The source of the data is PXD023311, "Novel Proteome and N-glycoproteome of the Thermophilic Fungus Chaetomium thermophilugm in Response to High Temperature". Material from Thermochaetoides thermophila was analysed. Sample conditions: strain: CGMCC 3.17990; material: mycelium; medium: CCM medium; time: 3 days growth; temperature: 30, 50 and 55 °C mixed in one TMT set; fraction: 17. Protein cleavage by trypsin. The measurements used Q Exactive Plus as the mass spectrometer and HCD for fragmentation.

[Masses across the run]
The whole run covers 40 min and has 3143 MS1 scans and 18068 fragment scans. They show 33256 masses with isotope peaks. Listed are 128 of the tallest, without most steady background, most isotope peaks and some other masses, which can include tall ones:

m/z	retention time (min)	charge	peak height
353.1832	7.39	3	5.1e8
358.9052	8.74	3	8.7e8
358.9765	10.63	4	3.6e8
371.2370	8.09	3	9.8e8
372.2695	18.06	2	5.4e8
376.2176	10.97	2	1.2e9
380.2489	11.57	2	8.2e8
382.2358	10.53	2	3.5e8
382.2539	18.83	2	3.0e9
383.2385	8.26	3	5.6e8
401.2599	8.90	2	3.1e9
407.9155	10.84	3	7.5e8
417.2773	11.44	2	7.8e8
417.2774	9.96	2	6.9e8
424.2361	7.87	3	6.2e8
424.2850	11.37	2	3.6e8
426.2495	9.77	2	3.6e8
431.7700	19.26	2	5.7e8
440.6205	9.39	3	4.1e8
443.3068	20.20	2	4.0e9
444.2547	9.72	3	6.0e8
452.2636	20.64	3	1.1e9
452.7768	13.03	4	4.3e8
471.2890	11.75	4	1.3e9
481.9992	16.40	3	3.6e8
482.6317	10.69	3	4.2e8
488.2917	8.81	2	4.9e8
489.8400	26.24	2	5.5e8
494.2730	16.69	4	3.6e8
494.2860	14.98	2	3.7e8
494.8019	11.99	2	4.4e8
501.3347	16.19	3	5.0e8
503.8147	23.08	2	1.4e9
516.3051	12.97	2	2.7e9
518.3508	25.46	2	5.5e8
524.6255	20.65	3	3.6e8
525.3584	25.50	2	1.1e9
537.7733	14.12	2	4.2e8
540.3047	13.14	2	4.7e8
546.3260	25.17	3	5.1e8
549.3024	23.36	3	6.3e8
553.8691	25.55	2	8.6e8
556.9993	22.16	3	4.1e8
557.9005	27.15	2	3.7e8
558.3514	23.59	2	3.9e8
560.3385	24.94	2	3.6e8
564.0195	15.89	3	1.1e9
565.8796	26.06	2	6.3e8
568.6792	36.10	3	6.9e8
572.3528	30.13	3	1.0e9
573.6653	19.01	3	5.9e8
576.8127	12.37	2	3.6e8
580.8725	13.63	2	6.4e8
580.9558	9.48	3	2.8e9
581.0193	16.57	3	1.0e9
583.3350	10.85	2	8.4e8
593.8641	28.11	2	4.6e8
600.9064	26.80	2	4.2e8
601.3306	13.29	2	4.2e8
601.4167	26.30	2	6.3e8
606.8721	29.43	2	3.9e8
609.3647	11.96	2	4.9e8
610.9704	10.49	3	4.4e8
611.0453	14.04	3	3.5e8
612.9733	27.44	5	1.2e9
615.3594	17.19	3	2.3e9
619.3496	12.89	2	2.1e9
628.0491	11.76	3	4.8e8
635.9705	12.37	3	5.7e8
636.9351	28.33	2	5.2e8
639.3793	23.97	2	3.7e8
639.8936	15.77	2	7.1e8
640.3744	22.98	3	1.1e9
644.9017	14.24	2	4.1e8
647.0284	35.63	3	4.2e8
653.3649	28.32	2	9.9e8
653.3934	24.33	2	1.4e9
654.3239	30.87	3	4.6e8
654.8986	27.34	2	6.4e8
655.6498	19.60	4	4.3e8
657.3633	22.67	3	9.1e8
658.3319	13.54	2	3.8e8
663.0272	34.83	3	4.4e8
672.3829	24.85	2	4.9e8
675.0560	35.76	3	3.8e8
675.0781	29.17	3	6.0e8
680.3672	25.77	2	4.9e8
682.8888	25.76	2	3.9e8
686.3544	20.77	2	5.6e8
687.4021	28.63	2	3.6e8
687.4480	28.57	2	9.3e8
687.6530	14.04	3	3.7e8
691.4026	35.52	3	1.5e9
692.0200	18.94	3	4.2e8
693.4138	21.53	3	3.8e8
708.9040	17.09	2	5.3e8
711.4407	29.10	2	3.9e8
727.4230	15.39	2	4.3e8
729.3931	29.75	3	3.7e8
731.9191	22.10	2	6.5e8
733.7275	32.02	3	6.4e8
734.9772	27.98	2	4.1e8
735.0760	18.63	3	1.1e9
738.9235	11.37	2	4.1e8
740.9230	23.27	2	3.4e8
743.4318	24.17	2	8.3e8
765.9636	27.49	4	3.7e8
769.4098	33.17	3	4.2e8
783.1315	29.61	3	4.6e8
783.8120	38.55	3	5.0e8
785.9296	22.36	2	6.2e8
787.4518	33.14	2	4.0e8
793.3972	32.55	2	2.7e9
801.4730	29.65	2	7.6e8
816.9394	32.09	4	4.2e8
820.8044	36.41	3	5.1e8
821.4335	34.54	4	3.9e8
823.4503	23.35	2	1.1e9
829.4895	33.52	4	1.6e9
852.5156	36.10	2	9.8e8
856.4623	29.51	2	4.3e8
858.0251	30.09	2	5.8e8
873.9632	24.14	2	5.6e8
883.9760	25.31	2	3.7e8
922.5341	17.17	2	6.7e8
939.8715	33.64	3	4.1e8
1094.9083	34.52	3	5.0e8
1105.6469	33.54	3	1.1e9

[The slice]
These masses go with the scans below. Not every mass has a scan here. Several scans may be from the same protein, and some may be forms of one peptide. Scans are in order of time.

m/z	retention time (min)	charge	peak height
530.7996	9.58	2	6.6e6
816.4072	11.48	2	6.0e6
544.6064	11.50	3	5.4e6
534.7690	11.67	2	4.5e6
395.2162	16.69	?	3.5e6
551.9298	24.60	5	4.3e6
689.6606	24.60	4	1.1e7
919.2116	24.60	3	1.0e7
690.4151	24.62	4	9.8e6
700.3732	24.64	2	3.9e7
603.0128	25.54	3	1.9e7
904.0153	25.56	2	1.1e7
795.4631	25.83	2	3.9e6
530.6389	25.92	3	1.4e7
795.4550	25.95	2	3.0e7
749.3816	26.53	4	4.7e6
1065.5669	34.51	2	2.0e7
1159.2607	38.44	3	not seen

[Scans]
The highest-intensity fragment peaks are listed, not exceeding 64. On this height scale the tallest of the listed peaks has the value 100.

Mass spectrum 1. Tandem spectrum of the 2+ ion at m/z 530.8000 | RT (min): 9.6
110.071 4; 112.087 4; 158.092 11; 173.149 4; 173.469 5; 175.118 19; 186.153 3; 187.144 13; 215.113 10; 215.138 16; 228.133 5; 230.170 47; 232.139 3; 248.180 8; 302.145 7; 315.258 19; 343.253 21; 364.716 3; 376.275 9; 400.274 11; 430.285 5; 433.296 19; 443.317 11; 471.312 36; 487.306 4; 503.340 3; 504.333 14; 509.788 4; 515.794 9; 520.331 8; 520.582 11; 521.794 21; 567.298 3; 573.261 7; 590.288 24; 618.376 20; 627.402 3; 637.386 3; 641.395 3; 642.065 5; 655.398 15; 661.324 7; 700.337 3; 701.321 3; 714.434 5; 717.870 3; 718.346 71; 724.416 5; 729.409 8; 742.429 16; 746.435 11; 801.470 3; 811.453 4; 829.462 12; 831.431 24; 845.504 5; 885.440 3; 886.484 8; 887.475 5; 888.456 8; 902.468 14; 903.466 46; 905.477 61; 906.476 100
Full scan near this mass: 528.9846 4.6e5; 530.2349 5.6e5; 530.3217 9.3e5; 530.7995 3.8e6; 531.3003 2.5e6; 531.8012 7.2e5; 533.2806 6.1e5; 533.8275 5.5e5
ID: (+229.16)-IGAPSSSGR
Assignment confidence: 0.99
Peak annotations:
718.346  y8+
230.170  whole tag
471.312  b3+
590.288  y6+
521.794  prec-H2O++
343.253  b1+
175.118  y1+
315.258  a1+
742.429  b6+
655.398  b5+
829.462  b7+
158.092  y1-NH3+
400.274  b2+
443.317  a3+
215.113  y2-NH3+
886.484  b8+
302.145  y3-NH3+
573.261  y6-NH3+
661.324  y7+
714.434  a6+
724.416  b6-H2O+
112.087  imm(R-NH3)
811.453  b7-H2O+
801.470  a7+
700.337  y8-H2O+
627.402  a5+
637.386  b5-H2O+
701.321  y8-NH3+
232.139  y2+

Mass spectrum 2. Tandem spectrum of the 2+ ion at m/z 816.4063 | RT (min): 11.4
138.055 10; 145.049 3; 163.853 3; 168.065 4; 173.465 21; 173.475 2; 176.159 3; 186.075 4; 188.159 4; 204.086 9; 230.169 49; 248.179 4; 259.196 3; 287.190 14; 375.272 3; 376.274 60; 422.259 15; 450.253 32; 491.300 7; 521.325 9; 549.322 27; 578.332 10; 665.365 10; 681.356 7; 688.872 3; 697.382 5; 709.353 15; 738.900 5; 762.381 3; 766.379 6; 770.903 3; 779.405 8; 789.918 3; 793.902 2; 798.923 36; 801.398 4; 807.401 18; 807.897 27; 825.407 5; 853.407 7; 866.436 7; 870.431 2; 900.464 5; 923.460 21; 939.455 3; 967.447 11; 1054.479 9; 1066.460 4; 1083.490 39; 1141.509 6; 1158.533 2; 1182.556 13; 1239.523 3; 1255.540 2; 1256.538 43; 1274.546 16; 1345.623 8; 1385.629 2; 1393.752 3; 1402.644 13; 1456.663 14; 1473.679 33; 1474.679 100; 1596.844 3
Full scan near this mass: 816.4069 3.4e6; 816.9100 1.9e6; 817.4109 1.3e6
ID: (+229.16)-GYVC(+57.02)GSNSSDK(+229.16)
Assignment confidence: 0.99
Peak annotations:
376.274  y1+
230.169  whole tag
1256.538  b10+
1083.490  y8+
450.253  b2+
807.897  prec-NH3++
549.322  b3+
923.460  y7+
807.401  prec-H2O++
422.259  a2+
709.353  b4+
287.190  b1+
1182.556  y9+
967.447  b7+
665.365  y4+
578.332  y3+
521.325  a3+
1054.479  b8+
779.405  y5+
1345.623  y10+
853.407  b6+
681.356  a4+
866.436  y6+
491.300  y2+
766.379  b5+
1141.509  b9+
825.407  a6+
1066.460  y8-NH3+
762.381  y5-NH3+
259.196  a1+
939.455  a7+

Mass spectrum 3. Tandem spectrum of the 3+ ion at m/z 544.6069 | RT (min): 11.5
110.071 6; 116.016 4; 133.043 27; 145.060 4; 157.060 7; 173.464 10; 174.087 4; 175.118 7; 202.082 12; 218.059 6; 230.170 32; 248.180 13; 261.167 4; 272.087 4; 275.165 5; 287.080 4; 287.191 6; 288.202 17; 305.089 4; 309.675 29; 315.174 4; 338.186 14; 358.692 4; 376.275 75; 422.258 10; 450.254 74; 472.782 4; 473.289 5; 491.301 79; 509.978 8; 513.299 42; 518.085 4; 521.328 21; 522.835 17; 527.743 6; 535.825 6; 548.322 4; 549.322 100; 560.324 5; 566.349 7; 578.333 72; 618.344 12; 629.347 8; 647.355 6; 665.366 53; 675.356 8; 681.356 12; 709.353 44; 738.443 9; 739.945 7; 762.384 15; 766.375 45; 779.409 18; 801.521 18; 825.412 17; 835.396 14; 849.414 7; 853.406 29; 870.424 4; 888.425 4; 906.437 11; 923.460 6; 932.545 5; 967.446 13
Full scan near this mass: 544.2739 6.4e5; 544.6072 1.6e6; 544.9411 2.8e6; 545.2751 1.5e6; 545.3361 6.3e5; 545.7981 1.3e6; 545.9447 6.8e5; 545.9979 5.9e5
The same neutral mass as scan 2, at another charge and at about the same time. Recurring here: scan 2's b6+, b7+, y1+, y2+, y3+, y4+, y5+ and y7+.
ID: (+229.16)-GYVC(+57.02)GSNSSDK(+229.16)
Assignment confidence: 0.99
Peak annotations:
549.322  b3+
491.301  y2+
376.275  y1+
450.254  b2+
578.333  y3+
665.366  y4+
766.375  b5+
709.353  b4+
230.170  whole tag
853.406  b6+
133.043  imm(C(cam))
521.328  a3+
779.409  y5+
825.412  a6+
762.384  y5-NH3+
835.396  b6-H2O+
967.446  b7+
681.356  a4+
202.082  internal SN
906.437  y7-NH3+
422.258  a2+
849.414  y6-NH3+
923.460  y7+
647.355  y4-H2O+
218.059  internal C(+57.02)G
287.191  b1+
473.289  y2-H2O+
560.324  y3-H2O+
287.080  internal C(+57.02)GS-H2O
305.089  internal C(+57.02)GS
174.087  internal SN-CO
145.060  internal GS

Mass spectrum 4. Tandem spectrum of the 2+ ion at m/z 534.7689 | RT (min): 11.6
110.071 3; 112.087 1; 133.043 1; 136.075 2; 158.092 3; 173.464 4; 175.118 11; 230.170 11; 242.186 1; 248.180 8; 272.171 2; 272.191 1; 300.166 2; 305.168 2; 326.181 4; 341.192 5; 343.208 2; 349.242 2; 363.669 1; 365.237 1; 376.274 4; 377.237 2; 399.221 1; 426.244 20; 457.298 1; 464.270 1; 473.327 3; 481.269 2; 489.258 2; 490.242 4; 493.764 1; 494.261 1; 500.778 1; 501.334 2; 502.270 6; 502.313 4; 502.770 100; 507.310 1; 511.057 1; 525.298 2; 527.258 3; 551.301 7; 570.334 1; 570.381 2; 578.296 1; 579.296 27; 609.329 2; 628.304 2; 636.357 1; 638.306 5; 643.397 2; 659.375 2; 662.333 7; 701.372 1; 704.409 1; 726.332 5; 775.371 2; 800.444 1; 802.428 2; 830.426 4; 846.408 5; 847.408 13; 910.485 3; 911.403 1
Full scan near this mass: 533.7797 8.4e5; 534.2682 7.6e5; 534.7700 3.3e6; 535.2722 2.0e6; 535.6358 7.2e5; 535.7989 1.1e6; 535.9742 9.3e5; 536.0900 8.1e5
ID: (+229.16)-FSDM(+15.99)PAR
Assignment confidence: 0.98
Peak annotations:
502.770  prec-CH4SO++
579.296  b3+
426.244  y4-CH4SO+
175.118  y1+
230.170  whole tag
551.301  a3+
662.333  b4-CH4SO+
726.332  b4+
490.242  y4+
326.181  y3-NH3+
830.426  b6-CH4SO+
158.092  y1-NH3+
343.208  y3+
349.242  a1+
628.304  y6-CH4SO+
377.237  b1+
464.270  b2+
112.087  imm(R-NH3)
Another precursor seems to contribute: (+229.16)-NHQPVVMPVAQR/3 at m/z 535.63, with b2+ 481.269, y5+ 570.334, b3+ 609.329, y6+ 701.372, y7+ 800.444

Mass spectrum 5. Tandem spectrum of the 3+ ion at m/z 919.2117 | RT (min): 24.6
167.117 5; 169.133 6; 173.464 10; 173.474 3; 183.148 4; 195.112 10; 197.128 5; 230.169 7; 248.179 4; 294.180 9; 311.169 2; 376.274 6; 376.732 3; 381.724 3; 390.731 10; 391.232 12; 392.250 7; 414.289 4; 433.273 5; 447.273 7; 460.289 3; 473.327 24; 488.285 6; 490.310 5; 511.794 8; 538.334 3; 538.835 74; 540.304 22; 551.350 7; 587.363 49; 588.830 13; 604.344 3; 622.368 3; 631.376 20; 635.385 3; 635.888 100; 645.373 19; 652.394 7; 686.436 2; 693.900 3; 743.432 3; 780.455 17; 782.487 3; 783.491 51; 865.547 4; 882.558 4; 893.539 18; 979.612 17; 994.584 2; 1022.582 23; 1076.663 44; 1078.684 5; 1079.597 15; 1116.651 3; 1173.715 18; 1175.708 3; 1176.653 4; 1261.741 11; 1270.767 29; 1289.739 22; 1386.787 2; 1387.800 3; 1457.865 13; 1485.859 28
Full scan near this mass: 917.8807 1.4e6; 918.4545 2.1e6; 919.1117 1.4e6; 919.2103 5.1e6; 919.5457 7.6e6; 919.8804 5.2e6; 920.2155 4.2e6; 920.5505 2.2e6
ID: (+229.16)-ALHTQIEGPIPVPPPPVPVNPK(+229.16)
Assignment confidence: 0.99
Peak annotations:
635.888  y10++
538.835  y8++
783.491  y5+
1076.663  y8+
1270.767  y10+
1485.859  b12+
473.327  y2+
1022.582  b7+
540.304  b8++
1289.739  b10+
645.373  b10++
893.539  b6+
1173.715  y9+
979.612  y7+
780.455  b5+
1079.597  b8+
1457.865  a12+
588.830  b9++
391.232  internal PVPP
1261.741  a10+
390.731  b5++
195.112  internal PP
294.180  internal PVP
511.794  b7++
551.350  b3+
447.273  b6++
230.169  whole tag
392.250  y5++
652.394  b4+
488.285  internal PVPPP
169.133  internal PV-CO
376.274  y1+
167.117  internal PP-CO
197.128  internal PV
490.310  y7++
433.273  y6-NH3++
882.558  y6+
1176.653  b9+
414.289  b2+
865.547  a6+
604.344  internal PPVPVN
743.432  b12++
1387.800  b11+ isotope
381.724  b5-H2O++
693.900  b11++
994.584  a7+
1386.787  b11+
311.169  internal PVN
686.436  y4+

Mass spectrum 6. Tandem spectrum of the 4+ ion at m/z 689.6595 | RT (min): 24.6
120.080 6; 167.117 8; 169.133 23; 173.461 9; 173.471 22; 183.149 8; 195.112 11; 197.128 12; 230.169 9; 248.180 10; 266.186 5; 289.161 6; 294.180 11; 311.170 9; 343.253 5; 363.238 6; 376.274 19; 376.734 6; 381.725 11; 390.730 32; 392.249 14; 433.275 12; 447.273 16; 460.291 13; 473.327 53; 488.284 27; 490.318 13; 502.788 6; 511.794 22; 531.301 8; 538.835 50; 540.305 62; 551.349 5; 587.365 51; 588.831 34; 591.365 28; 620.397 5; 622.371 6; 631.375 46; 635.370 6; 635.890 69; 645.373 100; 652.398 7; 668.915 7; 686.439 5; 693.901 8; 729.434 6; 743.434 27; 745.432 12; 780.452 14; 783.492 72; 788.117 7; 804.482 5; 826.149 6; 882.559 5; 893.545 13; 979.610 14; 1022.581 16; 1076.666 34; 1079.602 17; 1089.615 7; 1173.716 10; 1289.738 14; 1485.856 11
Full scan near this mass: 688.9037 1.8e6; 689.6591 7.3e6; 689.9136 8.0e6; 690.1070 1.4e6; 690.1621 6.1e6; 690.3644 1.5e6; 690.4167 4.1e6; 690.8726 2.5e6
The same neutral mass as scan 5, in a different charge state and at about the same time. Shared peaks include scan 5's y5+, y5++, y6+, y7+, y8+, y8++, y9+ and y10++.
ID: (+229.16)-ALHTQIEGPIPVPPPPVPVNPK(+229.16)
Assignment confidence: 0.99
Peak annotations:
645.373  b10++
783.492  y5+
635.890  y10++
540.305  b8++
473.327  y2+
587.365  y3+
538.835  y8++
588.831  b9++
1076.666  y8+
390.730  b5++
488.284  internal PVPPP
743.434  b12++
169.133  internal PV-CO
511.794  b7++
376.274  y1+
1079.602  b8+
1022.581  b7+
447.273  b6++
780.452  b5+
1289.738  b10+
392.249  y5++
979.610  y7+
893.545  b6+
197.128  internal PV
294.180  internal PVP
1485.856  b12+
381.725  b5-H2O++
195.112  internal PP
1173.716  y9+
311.170  internal PVN
230.169  whole tag
693.901  b11++
531.301  b8-H2O++
167.117  internal PP-CO
652.398  b4+
502.788  b7-H2O++
551.349  b3+
882.559  y6+
686.439  y4+

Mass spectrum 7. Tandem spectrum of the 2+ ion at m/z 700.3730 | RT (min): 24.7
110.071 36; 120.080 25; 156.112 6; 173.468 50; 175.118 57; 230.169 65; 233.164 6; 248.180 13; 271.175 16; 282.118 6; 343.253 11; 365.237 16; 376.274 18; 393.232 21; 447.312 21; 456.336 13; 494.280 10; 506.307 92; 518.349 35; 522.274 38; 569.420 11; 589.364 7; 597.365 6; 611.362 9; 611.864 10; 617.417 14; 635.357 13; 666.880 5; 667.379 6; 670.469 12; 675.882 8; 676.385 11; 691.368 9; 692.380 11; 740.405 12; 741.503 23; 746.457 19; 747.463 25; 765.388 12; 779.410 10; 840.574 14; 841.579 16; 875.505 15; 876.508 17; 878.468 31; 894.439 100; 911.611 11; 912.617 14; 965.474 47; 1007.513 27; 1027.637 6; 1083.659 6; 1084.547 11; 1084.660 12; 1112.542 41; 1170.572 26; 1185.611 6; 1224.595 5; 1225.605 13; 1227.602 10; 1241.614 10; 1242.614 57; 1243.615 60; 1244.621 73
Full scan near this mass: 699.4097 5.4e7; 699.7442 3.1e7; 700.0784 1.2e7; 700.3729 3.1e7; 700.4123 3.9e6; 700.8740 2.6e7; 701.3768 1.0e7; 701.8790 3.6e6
ID: (+229.16)-YELGSDAFIR
Assignment confidence: 0.99
Peak annotations:
894.439  b6+
506.307  y4+
230.169  whole tag
175.118  y1+
965.474  b7+
1112.542  b8+
522.274  b2+
878.468  y8+
1007.513  y9+
120.080  imm(F)
393.232  b1+
365.237  a1+
271.175  y2-NH3+
635.357  b3+
765.388  y7+
692.380  b4+
1084.547  a8+
494.280  a2+
779.410  b5+
691.368  prec-H2O++

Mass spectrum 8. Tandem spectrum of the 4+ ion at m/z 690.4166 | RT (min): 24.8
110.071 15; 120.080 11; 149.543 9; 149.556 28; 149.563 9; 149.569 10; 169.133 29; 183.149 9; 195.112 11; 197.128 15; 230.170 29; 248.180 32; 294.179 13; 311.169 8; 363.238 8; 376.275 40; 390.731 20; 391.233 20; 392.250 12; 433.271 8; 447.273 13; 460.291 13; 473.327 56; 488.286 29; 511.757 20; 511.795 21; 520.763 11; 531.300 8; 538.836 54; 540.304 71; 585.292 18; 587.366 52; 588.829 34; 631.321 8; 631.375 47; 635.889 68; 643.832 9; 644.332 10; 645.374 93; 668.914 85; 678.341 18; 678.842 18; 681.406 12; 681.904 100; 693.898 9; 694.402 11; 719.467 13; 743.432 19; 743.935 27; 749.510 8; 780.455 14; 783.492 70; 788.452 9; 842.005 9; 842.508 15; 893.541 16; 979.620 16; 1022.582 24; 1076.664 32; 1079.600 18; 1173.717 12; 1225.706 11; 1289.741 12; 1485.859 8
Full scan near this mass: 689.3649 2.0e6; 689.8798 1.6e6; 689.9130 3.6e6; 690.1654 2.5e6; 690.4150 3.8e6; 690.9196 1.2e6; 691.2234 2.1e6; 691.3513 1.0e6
ID: (+229.16)-ALHTQIEGPIPVPPPPVPVNPK(+229.16) selected as M+3
Assignment confidence: 0.99
Peak annotations:
645.374  b10++
540.304  b8++
783.492  y5+
635.889  y10++
473.327  y2+
538.836  y8++
587.366  y3+
376.275  y1+
588.829  b9++
1076.664  y8+
488.286  internal PVPPP
230.170  whole tag
169.133  internal PV-CO
743.935  b12++ isotope
1022.582  b7+
511.795  b7++
391.233  internal PVPP
390.731  b5++
743.432  b12++
1079.600  b8+
979.620  y7+
893.541  b6+
110.071  imm(H)
197.128  internal PV
780.455  b5+
294.179  internal PVP
447.273  b6++
1173.717  y9+
1289.741  b10+
392.250  y5++
694.402  b11++ isotope
195.112  internal PP
693.898  b11++
433.271  y6-NH3++
531.300  b8-H2O++
311.169  internal PVN
1485.859  b12+

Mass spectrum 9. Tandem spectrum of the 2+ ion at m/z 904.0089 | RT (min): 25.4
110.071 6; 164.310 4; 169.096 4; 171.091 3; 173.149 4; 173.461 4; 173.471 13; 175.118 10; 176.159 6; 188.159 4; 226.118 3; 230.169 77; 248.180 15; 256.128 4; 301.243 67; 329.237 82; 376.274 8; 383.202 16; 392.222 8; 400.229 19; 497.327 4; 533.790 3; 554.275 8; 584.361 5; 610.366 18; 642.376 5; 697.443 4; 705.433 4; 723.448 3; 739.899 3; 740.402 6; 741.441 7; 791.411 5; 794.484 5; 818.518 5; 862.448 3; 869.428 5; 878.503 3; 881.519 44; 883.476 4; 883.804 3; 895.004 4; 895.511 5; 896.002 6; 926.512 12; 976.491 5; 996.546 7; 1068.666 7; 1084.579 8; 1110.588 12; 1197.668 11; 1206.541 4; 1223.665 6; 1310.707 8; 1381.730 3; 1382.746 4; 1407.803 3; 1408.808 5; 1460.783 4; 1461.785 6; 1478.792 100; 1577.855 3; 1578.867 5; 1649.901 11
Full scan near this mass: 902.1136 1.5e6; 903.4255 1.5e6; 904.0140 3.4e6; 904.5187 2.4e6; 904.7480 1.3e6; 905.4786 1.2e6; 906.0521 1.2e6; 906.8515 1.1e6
ID: (+229.16)-VPASLNDSALPIPGAR
Assignment confidence: 0.90
Peak annotations:
1478.792  y15+
329.237  b1+
230.169  whole tag
301.243  a1+
881.519  y9+
400.229  y4+
610.366  y6+
383.202  y4-NH3+
1110.588  y11+
926.512  b7+
1197.668  b10+
175.118  y1+
1310.707  y13+
1084.579  b9+
996.546  y10+
1461.785  y15-H2O+ isotope
1223.665  y12+
584.361  b4+
1408.808  b12+ isotope
895.511  prec-H2O++ isotope
794.484  y8+
697.443  b5+
256.128  internal PAS
497.327  b3+
1460.783  y15-H2O+
895.004  prec-H2O++
169.096  internal PA
1407.803  b12+
739.899  y15++
1381.730  y14+
723.448  y7+
226.118  internal PGA

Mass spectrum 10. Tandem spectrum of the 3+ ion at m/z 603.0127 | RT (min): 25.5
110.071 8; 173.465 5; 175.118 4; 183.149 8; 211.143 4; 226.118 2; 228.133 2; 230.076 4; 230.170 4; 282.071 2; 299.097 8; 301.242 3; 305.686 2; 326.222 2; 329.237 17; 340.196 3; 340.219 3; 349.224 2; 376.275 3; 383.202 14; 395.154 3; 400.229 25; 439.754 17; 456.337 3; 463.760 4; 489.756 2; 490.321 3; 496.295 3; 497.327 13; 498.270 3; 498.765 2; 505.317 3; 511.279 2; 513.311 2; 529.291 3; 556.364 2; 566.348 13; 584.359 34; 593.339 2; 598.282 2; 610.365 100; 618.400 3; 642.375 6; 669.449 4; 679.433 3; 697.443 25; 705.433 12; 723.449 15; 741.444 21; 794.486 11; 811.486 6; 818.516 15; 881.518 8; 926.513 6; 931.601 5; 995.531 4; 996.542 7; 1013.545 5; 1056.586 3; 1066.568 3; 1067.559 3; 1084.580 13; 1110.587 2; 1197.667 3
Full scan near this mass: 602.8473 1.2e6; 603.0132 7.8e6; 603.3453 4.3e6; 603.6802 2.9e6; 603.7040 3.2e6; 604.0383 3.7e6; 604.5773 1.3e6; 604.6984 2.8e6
Same neutral mass as scan 9, at another charge and at about the same time. Shared peaks include that scan's y1+, y4+, y6+, y7+, y8+, y9+, y10+ and y11+.
ID: (+229.16)-VPASLNDSALPIPGAR
Assignment confidence: 0.99
Peak annotations:
610.365  y6+
584.359  b4+
400.229  y4+
697.443  b5+
329.237  b1+
723.449  y7+
383.202  y4-NH3+
497.327  b3+
1084.580  b9+
566.348  b4-H2O+
794.486  y8+
183.149  internal LP-CO
881.518  y9+
996.542  y10+
811.486  b6+
926.513  b7+
1013.545  b8+
230.076  internal ND
175.118  y1+
230.170  whole tag
995.531  b8-H2O+
211.143  internal LP
669.449  a5+
1067.559  b9-NH3+
1056.586  a9+
301.242  a1+
1197.667  b10+
679.433  b5-H2O+
1066.568  b9-H2O+
226.118  internal PGA
228.133  internal LN
556.364  a4+
513.311  y5+
598.282  internal PASLND
1110.587  y11+
593.339  y6-NH3+
305.686  y6++
Another precursor seems to contribute: (+229.16)-NANLVHIISLEK(+229.16)/3 at m/z 603.70, with y1+ 376.275, y2+ 505.317, b3+ 529.291, y3+ 618.400, b4+ 642.375, y4+ 705.433, b5+ 741.444, y5+ 818.516, y6+ 931.601

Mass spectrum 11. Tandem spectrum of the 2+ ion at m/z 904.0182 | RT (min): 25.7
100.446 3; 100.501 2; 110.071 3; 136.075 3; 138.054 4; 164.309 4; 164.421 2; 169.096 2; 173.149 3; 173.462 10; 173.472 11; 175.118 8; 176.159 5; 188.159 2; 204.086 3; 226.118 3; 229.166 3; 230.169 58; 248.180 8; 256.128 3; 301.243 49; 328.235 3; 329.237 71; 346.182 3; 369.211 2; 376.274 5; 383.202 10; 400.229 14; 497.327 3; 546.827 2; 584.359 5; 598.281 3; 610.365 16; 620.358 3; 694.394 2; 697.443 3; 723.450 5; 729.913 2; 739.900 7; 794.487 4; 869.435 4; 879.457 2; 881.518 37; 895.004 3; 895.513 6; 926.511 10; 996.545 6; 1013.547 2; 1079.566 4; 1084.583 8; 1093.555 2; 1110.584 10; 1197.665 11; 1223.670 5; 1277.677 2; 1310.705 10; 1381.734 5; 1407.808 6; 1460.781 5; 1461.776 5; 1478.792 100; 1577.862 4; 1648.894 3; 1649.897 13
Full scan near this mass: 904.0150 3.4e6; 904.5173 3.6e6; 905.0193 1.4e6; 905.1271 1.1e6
The same neutral mass as scan 10, at another charge and at about the same time. The peaks in common include scan 10's y1+, y4+, y6+, y7+, y8+, y9+, y10+ and y11+.
ID: (+229.16)-VPASLNDSALPIPGAR
Assignment confidence: 0.99
Peak annotations:
1478.792  y15+
329.237  b1+
230.169  whole tag
301.243  a1+
881.518  y9+
610.365  y6+
400.229  y4+
1197.665  b10+
1310.705  y13+
383.202  y4-NH3+
926.511  b7+
1110.584  y11+
1084.583  b9+
175.118  y1+
739.900  y15++
1407.808  b12+
895.513  prec-H2O++ isotope
996.545  y10+
1223.670  y12+
1461.776  y15-NH3+
723.450  y7+
1381.734  y14+
1460.781  y15-H2O+
584.359  b4+
794.487  y8+
598.281  internal PASLND
895.004  prec-H2O++
256.128  internal PAS
497.327  b3+
697.443  b5+
226.118  internal PGA
1093.555  y11-NH3+
1013.547  b8+
369.211  internal PASL
169.096  internal PA

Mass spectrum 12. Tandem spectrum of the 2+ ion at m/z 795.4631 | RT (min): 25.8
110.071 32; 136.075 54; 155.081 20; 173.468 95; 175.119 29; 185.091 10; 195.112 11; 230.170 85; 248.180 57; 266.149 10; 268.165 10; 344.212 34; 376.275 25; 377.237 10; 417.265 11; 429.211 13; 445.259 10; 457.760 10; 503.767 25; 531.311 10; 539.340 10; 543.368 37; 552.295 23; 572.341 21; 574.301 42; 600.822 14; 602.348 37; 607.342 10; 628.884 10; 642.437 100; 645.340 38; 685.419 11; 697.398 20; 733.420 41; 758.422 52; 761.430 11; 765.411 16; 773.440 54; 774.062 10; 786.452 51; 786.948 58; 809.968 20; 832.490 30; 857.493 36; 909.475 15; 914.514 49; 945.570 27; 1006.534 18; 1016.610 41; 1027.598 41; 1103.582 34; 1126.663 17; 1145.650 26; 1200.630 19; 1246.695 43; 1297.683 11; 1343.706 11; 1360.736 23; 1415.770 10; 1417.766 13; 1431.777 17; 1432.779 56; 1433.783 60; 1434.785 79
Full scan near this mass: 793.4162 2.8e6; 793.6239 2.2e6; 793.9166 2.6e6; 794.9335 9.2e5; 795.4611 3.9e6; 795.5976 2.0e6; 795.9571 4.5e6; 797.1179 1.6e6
ID: (+229.16)-NTEALVGLVTTSR
Assignment confidence: 0.90
Peak annotations:
230.170  whole tag
786.948  prec-NH3++
758.422  b5+
786.452  prec-H2O++
914.514  b7+
1246.695  y12+
574.301  b3+
733.420  y7+
1016.610  y10+
1027.598  b8+
645.340  b4+
857.493  b6+
344.212  b1+
832.490  y8+
175.119  y1+
945.570  y9+
1145.650  y11+
1126.663  b9+
417.265  a2+
445.259  b2+

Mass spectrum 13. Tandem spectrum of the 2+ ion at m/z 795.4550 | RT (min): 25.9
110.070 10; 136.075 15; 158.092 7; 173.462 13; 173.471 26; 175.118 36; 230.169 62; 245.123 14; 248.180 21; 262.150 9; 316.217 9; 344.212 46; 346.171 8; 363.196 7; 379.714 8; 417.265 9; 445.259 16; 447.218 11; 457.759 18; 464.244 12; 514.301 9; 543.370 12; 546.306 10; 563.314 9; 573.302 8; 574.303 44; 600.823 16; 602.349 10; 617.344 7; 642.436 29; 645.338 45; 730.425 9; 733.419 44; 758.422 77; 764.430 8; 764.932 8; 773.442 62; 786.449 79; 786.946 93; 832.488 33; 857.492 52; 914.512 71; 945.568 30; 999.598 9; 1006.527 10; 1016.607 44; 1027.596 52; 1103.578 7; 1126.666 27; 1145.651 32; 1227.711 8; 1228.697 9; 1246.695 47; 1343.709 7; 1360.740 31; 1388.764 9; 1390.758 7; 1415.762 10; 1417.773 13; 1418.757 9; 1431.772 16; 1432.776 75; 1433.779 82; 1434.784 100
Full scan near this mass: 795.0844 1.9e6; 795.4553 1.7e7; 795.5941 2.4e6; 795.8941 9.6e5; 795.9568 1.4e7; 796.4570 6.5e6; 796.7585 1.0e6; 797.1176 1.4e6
The same precursor as scan 12 and at about the same time. The peaks in common include that scan's b9+, y1+, y7+, y8+, y9+, y10+, y11+ and y12+.
ID: (+229.16)-NTEALVGLVTTSR
Assignment confidence: 0.99
Peak annotations:
786.946  prec-NH3++
786.449  prec-H2O++
758.422  b5+
914.512  b7+
230.169  whole tag
857.492  b6+
1027.596  b8+
1246.695  y12+
344.212  b1+
645.338  b4+
1016.607  y10+
733.419  y7+
574.303  b3+
175.118  y1+
832.488  y8+
1145.651  y11+
945.568  y9+
1126.666  b9+
445.259  b2+
245.123  y2-NH3+
464.244  y4+
447.218  y4-NH3+
546.306  a3+
262.150  y2+
417.265  a2+
563.314  y5+
730.425  a5+
999.598  a8+
1228.697  y12-H2O+
316.217  a1+
346.171  y3-NH3+
1227.711  b10+
617.344  a4+
158.092  y1-NH3+
363.196  y3+

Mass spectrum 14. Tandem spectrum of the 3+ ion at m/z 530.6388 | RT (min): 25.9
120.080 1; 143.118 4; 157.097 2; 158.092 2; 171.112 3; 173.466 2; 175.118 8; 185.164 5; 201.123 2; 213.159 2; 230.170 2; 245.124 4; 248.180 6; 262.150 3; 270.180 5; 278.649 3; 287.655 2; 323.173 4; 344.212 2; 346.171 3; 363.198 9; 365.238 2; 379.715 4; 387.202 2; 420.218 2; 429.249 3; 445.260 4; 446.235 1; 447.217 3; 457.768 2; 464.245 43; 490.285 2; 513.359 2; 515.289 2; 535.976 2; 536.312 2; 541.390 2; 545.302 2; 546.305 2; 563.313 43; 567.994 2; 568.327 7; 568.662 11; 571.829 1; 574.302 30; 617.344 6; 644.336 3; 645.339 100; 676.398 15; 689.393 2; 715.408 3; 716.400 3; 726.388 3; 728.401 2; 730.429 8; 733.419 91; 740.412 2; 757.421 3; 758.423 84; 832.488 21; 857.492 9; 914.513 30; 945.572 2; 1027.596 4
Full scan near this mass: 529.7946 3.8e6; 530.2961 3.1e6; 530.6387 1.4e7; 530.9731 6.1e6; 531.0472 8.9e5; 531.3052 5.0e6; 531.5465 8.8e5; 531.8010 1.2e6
Same neutral mass as scan 13, in a different charge state and at about the same time. The peaks in common include scan 13's y1+, y2+, y3+, y4+, y5+, y7+, y8+ and y9+.
ID: (+229.16)-NTEALVGLVTTSR
Assignment confidence: 0.99
Peak annotations:
645.339  b4+
733.419  y7+
758.423  b5+
563.313  y5+
464.245  y4+
914.513  b7+
574.302  b3+
832.488  y8+
676.398  y6+
363.198  y3+
857.492  b6+
730.429  a5+
175.118  y1+
617.344  a4+
270.180  internal LVG
185.164  internal LV-CO
143.118  internal GL-CO
445.260  b2+
245.124  y2-NH3+
1027.596  b8+
715.408  y7-H2O+
262.150  y2+
346.171  y3-NH3+
171.112  internal GL
447.217  y4-NH3+
546.305  a3+
545.302  y5-H2O+
230.170  whole tag
740.412  b5-H2O+
213.159  internal LV
344.212  b1+
945.572  y9+
201.123  internal VT
157.097  internal VG
158.092  y1-NH3+
446.235  y4-H2O+

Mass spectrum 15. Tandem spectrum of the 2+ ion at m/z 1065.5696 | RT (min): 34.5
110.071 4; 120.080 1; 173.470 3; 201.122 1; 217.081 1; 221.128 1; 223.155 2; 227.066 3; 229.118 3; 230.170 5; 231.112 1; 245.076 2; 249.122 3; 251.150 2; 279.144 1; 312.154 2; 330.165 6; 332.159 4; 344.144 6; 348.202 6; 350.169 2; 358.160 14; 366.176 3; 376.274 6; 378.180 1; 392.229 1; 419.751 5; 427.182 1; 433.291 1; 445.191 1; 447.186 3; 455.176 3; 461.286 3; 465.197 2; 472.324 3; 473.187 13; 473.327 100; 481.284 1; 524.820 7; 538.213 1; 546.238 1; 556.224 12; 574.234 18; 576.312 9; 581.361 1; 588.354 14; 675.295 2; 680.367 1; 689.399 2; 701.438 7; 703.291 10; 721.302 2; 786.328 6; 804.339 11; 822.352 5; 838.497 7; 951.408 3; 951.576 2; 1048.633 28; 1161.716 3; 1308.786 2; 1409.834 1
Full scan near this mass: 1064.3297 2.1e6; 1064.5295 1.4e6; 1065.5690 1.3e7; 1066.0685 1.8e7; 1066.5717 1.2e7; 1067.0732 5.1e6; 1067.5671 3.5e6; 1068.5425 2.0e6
ID: (+42.01)-SDLDTFTFIPLHIDPK(+229.16)
Assignment confidence: 0.99
Peak annotations:
473.327  y2+
1048.633  y7+
574.234  b5+
588.354  y3+
358.160  b3+
473.187  b4+
556.224  b5-H2O+
804.339  b7-H2O+
703.291  b6-H2O+
576.312  internal PLHID
701.438  y4+
838.497  y5+
330.165  a3+
376.274  y1+
344.144  internal DLD
348.202  internal PLH
822.352  b7+
230.170  whole tag
110.071  imm(H)
332.159  internal TFT-H2O
227.066  b2-H2O+
1161.716  y8+
455.176  b4-H2O+
249.122  internal TF
951.408  b8-H2O+
366.176  internal HID
461.286  internal IPLH
229.118  internal DL
721.302  b6+
251.150  internal LH
951.576  y6+
223.155  internal LH-CO
350.169  internal TFT
1308.786  y9+
245.076  b2+
465.197  internal DTFT
217.081  a2+
581.361  y8++
120.080  imm(F)
1409.834  y10+
221.128  internal TF-CO
445.191  a4+
546.238  a5+
231.112  internal TF-H2O
201.122  internal DL-CO

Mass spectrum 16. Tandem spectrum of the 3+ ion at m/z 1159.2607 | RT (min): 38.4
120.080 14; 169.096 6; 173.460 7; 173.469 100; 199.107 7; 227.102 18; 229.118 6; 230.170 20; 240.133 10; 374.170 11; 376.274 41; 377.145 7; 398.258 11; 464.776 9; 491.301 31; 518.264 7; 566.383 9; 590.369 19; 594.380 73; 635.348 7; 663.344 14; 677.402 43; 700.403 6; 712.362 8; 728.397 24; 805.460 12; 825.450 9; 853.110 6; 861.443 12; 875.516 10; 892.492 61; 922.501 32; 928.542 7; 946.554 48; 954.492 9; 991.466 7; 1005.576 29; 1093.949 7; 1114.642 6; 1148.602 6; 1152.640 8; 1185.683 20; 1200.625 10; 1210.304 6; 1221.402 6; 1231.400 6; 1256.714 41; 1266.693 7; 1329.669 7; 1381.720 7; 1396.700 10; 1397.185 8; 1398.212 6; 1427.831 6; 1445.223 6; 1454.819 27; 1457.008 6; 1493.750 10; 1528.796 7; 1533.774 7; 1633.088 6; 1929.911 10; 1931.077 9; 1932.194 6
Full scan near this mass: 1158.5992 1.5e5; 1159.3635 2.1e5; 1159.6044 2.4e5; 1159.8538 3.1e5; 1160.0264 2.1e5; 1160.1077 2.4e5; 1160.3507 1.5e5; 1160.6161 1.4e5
ID: unidentified

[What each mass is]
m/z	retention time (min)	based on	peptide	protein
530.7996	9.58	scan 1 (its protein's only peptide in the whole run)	(+229.16)-IGAPSSSGR	MGM1 (rests on one peptide)
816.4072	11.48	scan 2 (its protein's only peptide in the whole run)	(+229.16)-GYVC(+57.02)GSNSSDK(+229.16)	Putative cellulose binding protein (G0SBF9) (rests on one peptide)
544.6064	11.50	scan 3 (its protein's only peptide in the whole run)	(+229.16)-GYVC(+57.02)GSNSSDK(+229.16)	Putative cellulose binding protein (G0SBF9) (rests on one peptide)
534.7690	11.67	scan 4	(+229.16)-FSDM(+15.99)PAR	MEMO1 family protein (G0SAX0)
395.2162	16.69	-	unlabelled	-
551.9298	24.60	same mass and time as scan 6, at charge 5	(+229.16)-ALHTQIEGPIPVPPPPVPVNPK(+229.16)	Uncharacterized protein (G0SH41)
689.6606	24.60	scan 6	(+229.16)-ALHTQIEGPIPVPPPPVPVNPK(+229.16)	Uncharacterized protein (G0SH41)
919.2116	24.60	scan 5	(+229.16)-ALHTQIEGPIPVPPPPVPVNPK(+229.16)	Uncharacterized protein (G0SH41)
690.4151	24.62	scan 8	(+229.16)-ALHTQIEGPIPVPPPPVPVNPK(+229.16) selected as M+3	Uncharacterized protein (G0SH41)
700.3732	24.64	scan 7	(+229.16)-YELGSDAFIR	PCI domain-containing protein (G0RY95)
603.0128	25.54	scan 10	(+229.16)-VPASLNDSALPIPGAR	MEMO1 family protein (G0SAX0)
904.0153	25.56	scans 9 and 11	(+229.16)-VPASLNDSALPIPGAR	MEMO1 family protein (G0SAX0)
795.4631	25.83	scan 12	(+229.16)-NTEALVGLVTTSR	PCI domain-containing protein (G0RY95)
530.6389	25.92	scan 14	(+229.16)-NTEALVGLVTTSR	PCI domain-containing protein (G0RY95)
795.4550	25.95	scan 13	(+229.16)-NTEALVGLVTTSR	PCI domain-containing protein (G0RY95)
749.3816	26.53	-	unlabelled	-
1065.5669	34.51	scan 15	(+42.01)-SDLDTFTFIPLHIDPK(+229.16)	Uncharacterized protein (G0SH41)
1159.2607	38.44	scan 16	unlabelled	-

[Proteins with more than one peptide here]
- Scans 4, 9, 10 and 11: 2 peptides of MEMO1 family protein (CTHT_0048080, G0SAX0, Chaetomium thermophilum). These scans cover residues 31-46 and 122-128 of its 337 residues.
- Scans 5, 6, 8 and 15: 2 peptides of Uncharacterized protein (CTHT_0068610, G0SH41, Chaetomium thermophilum). These scans cover residues 2-17 and 50-71 of its 214 residues.
- Scans 7, 12, 13 and 14: 2 peptides of PCI domain-containing protein (CTHT_0005900, G0RY95, Chaetomium thermophilum). These scans cover residues 62-74 and 311-320 of its 423 residues.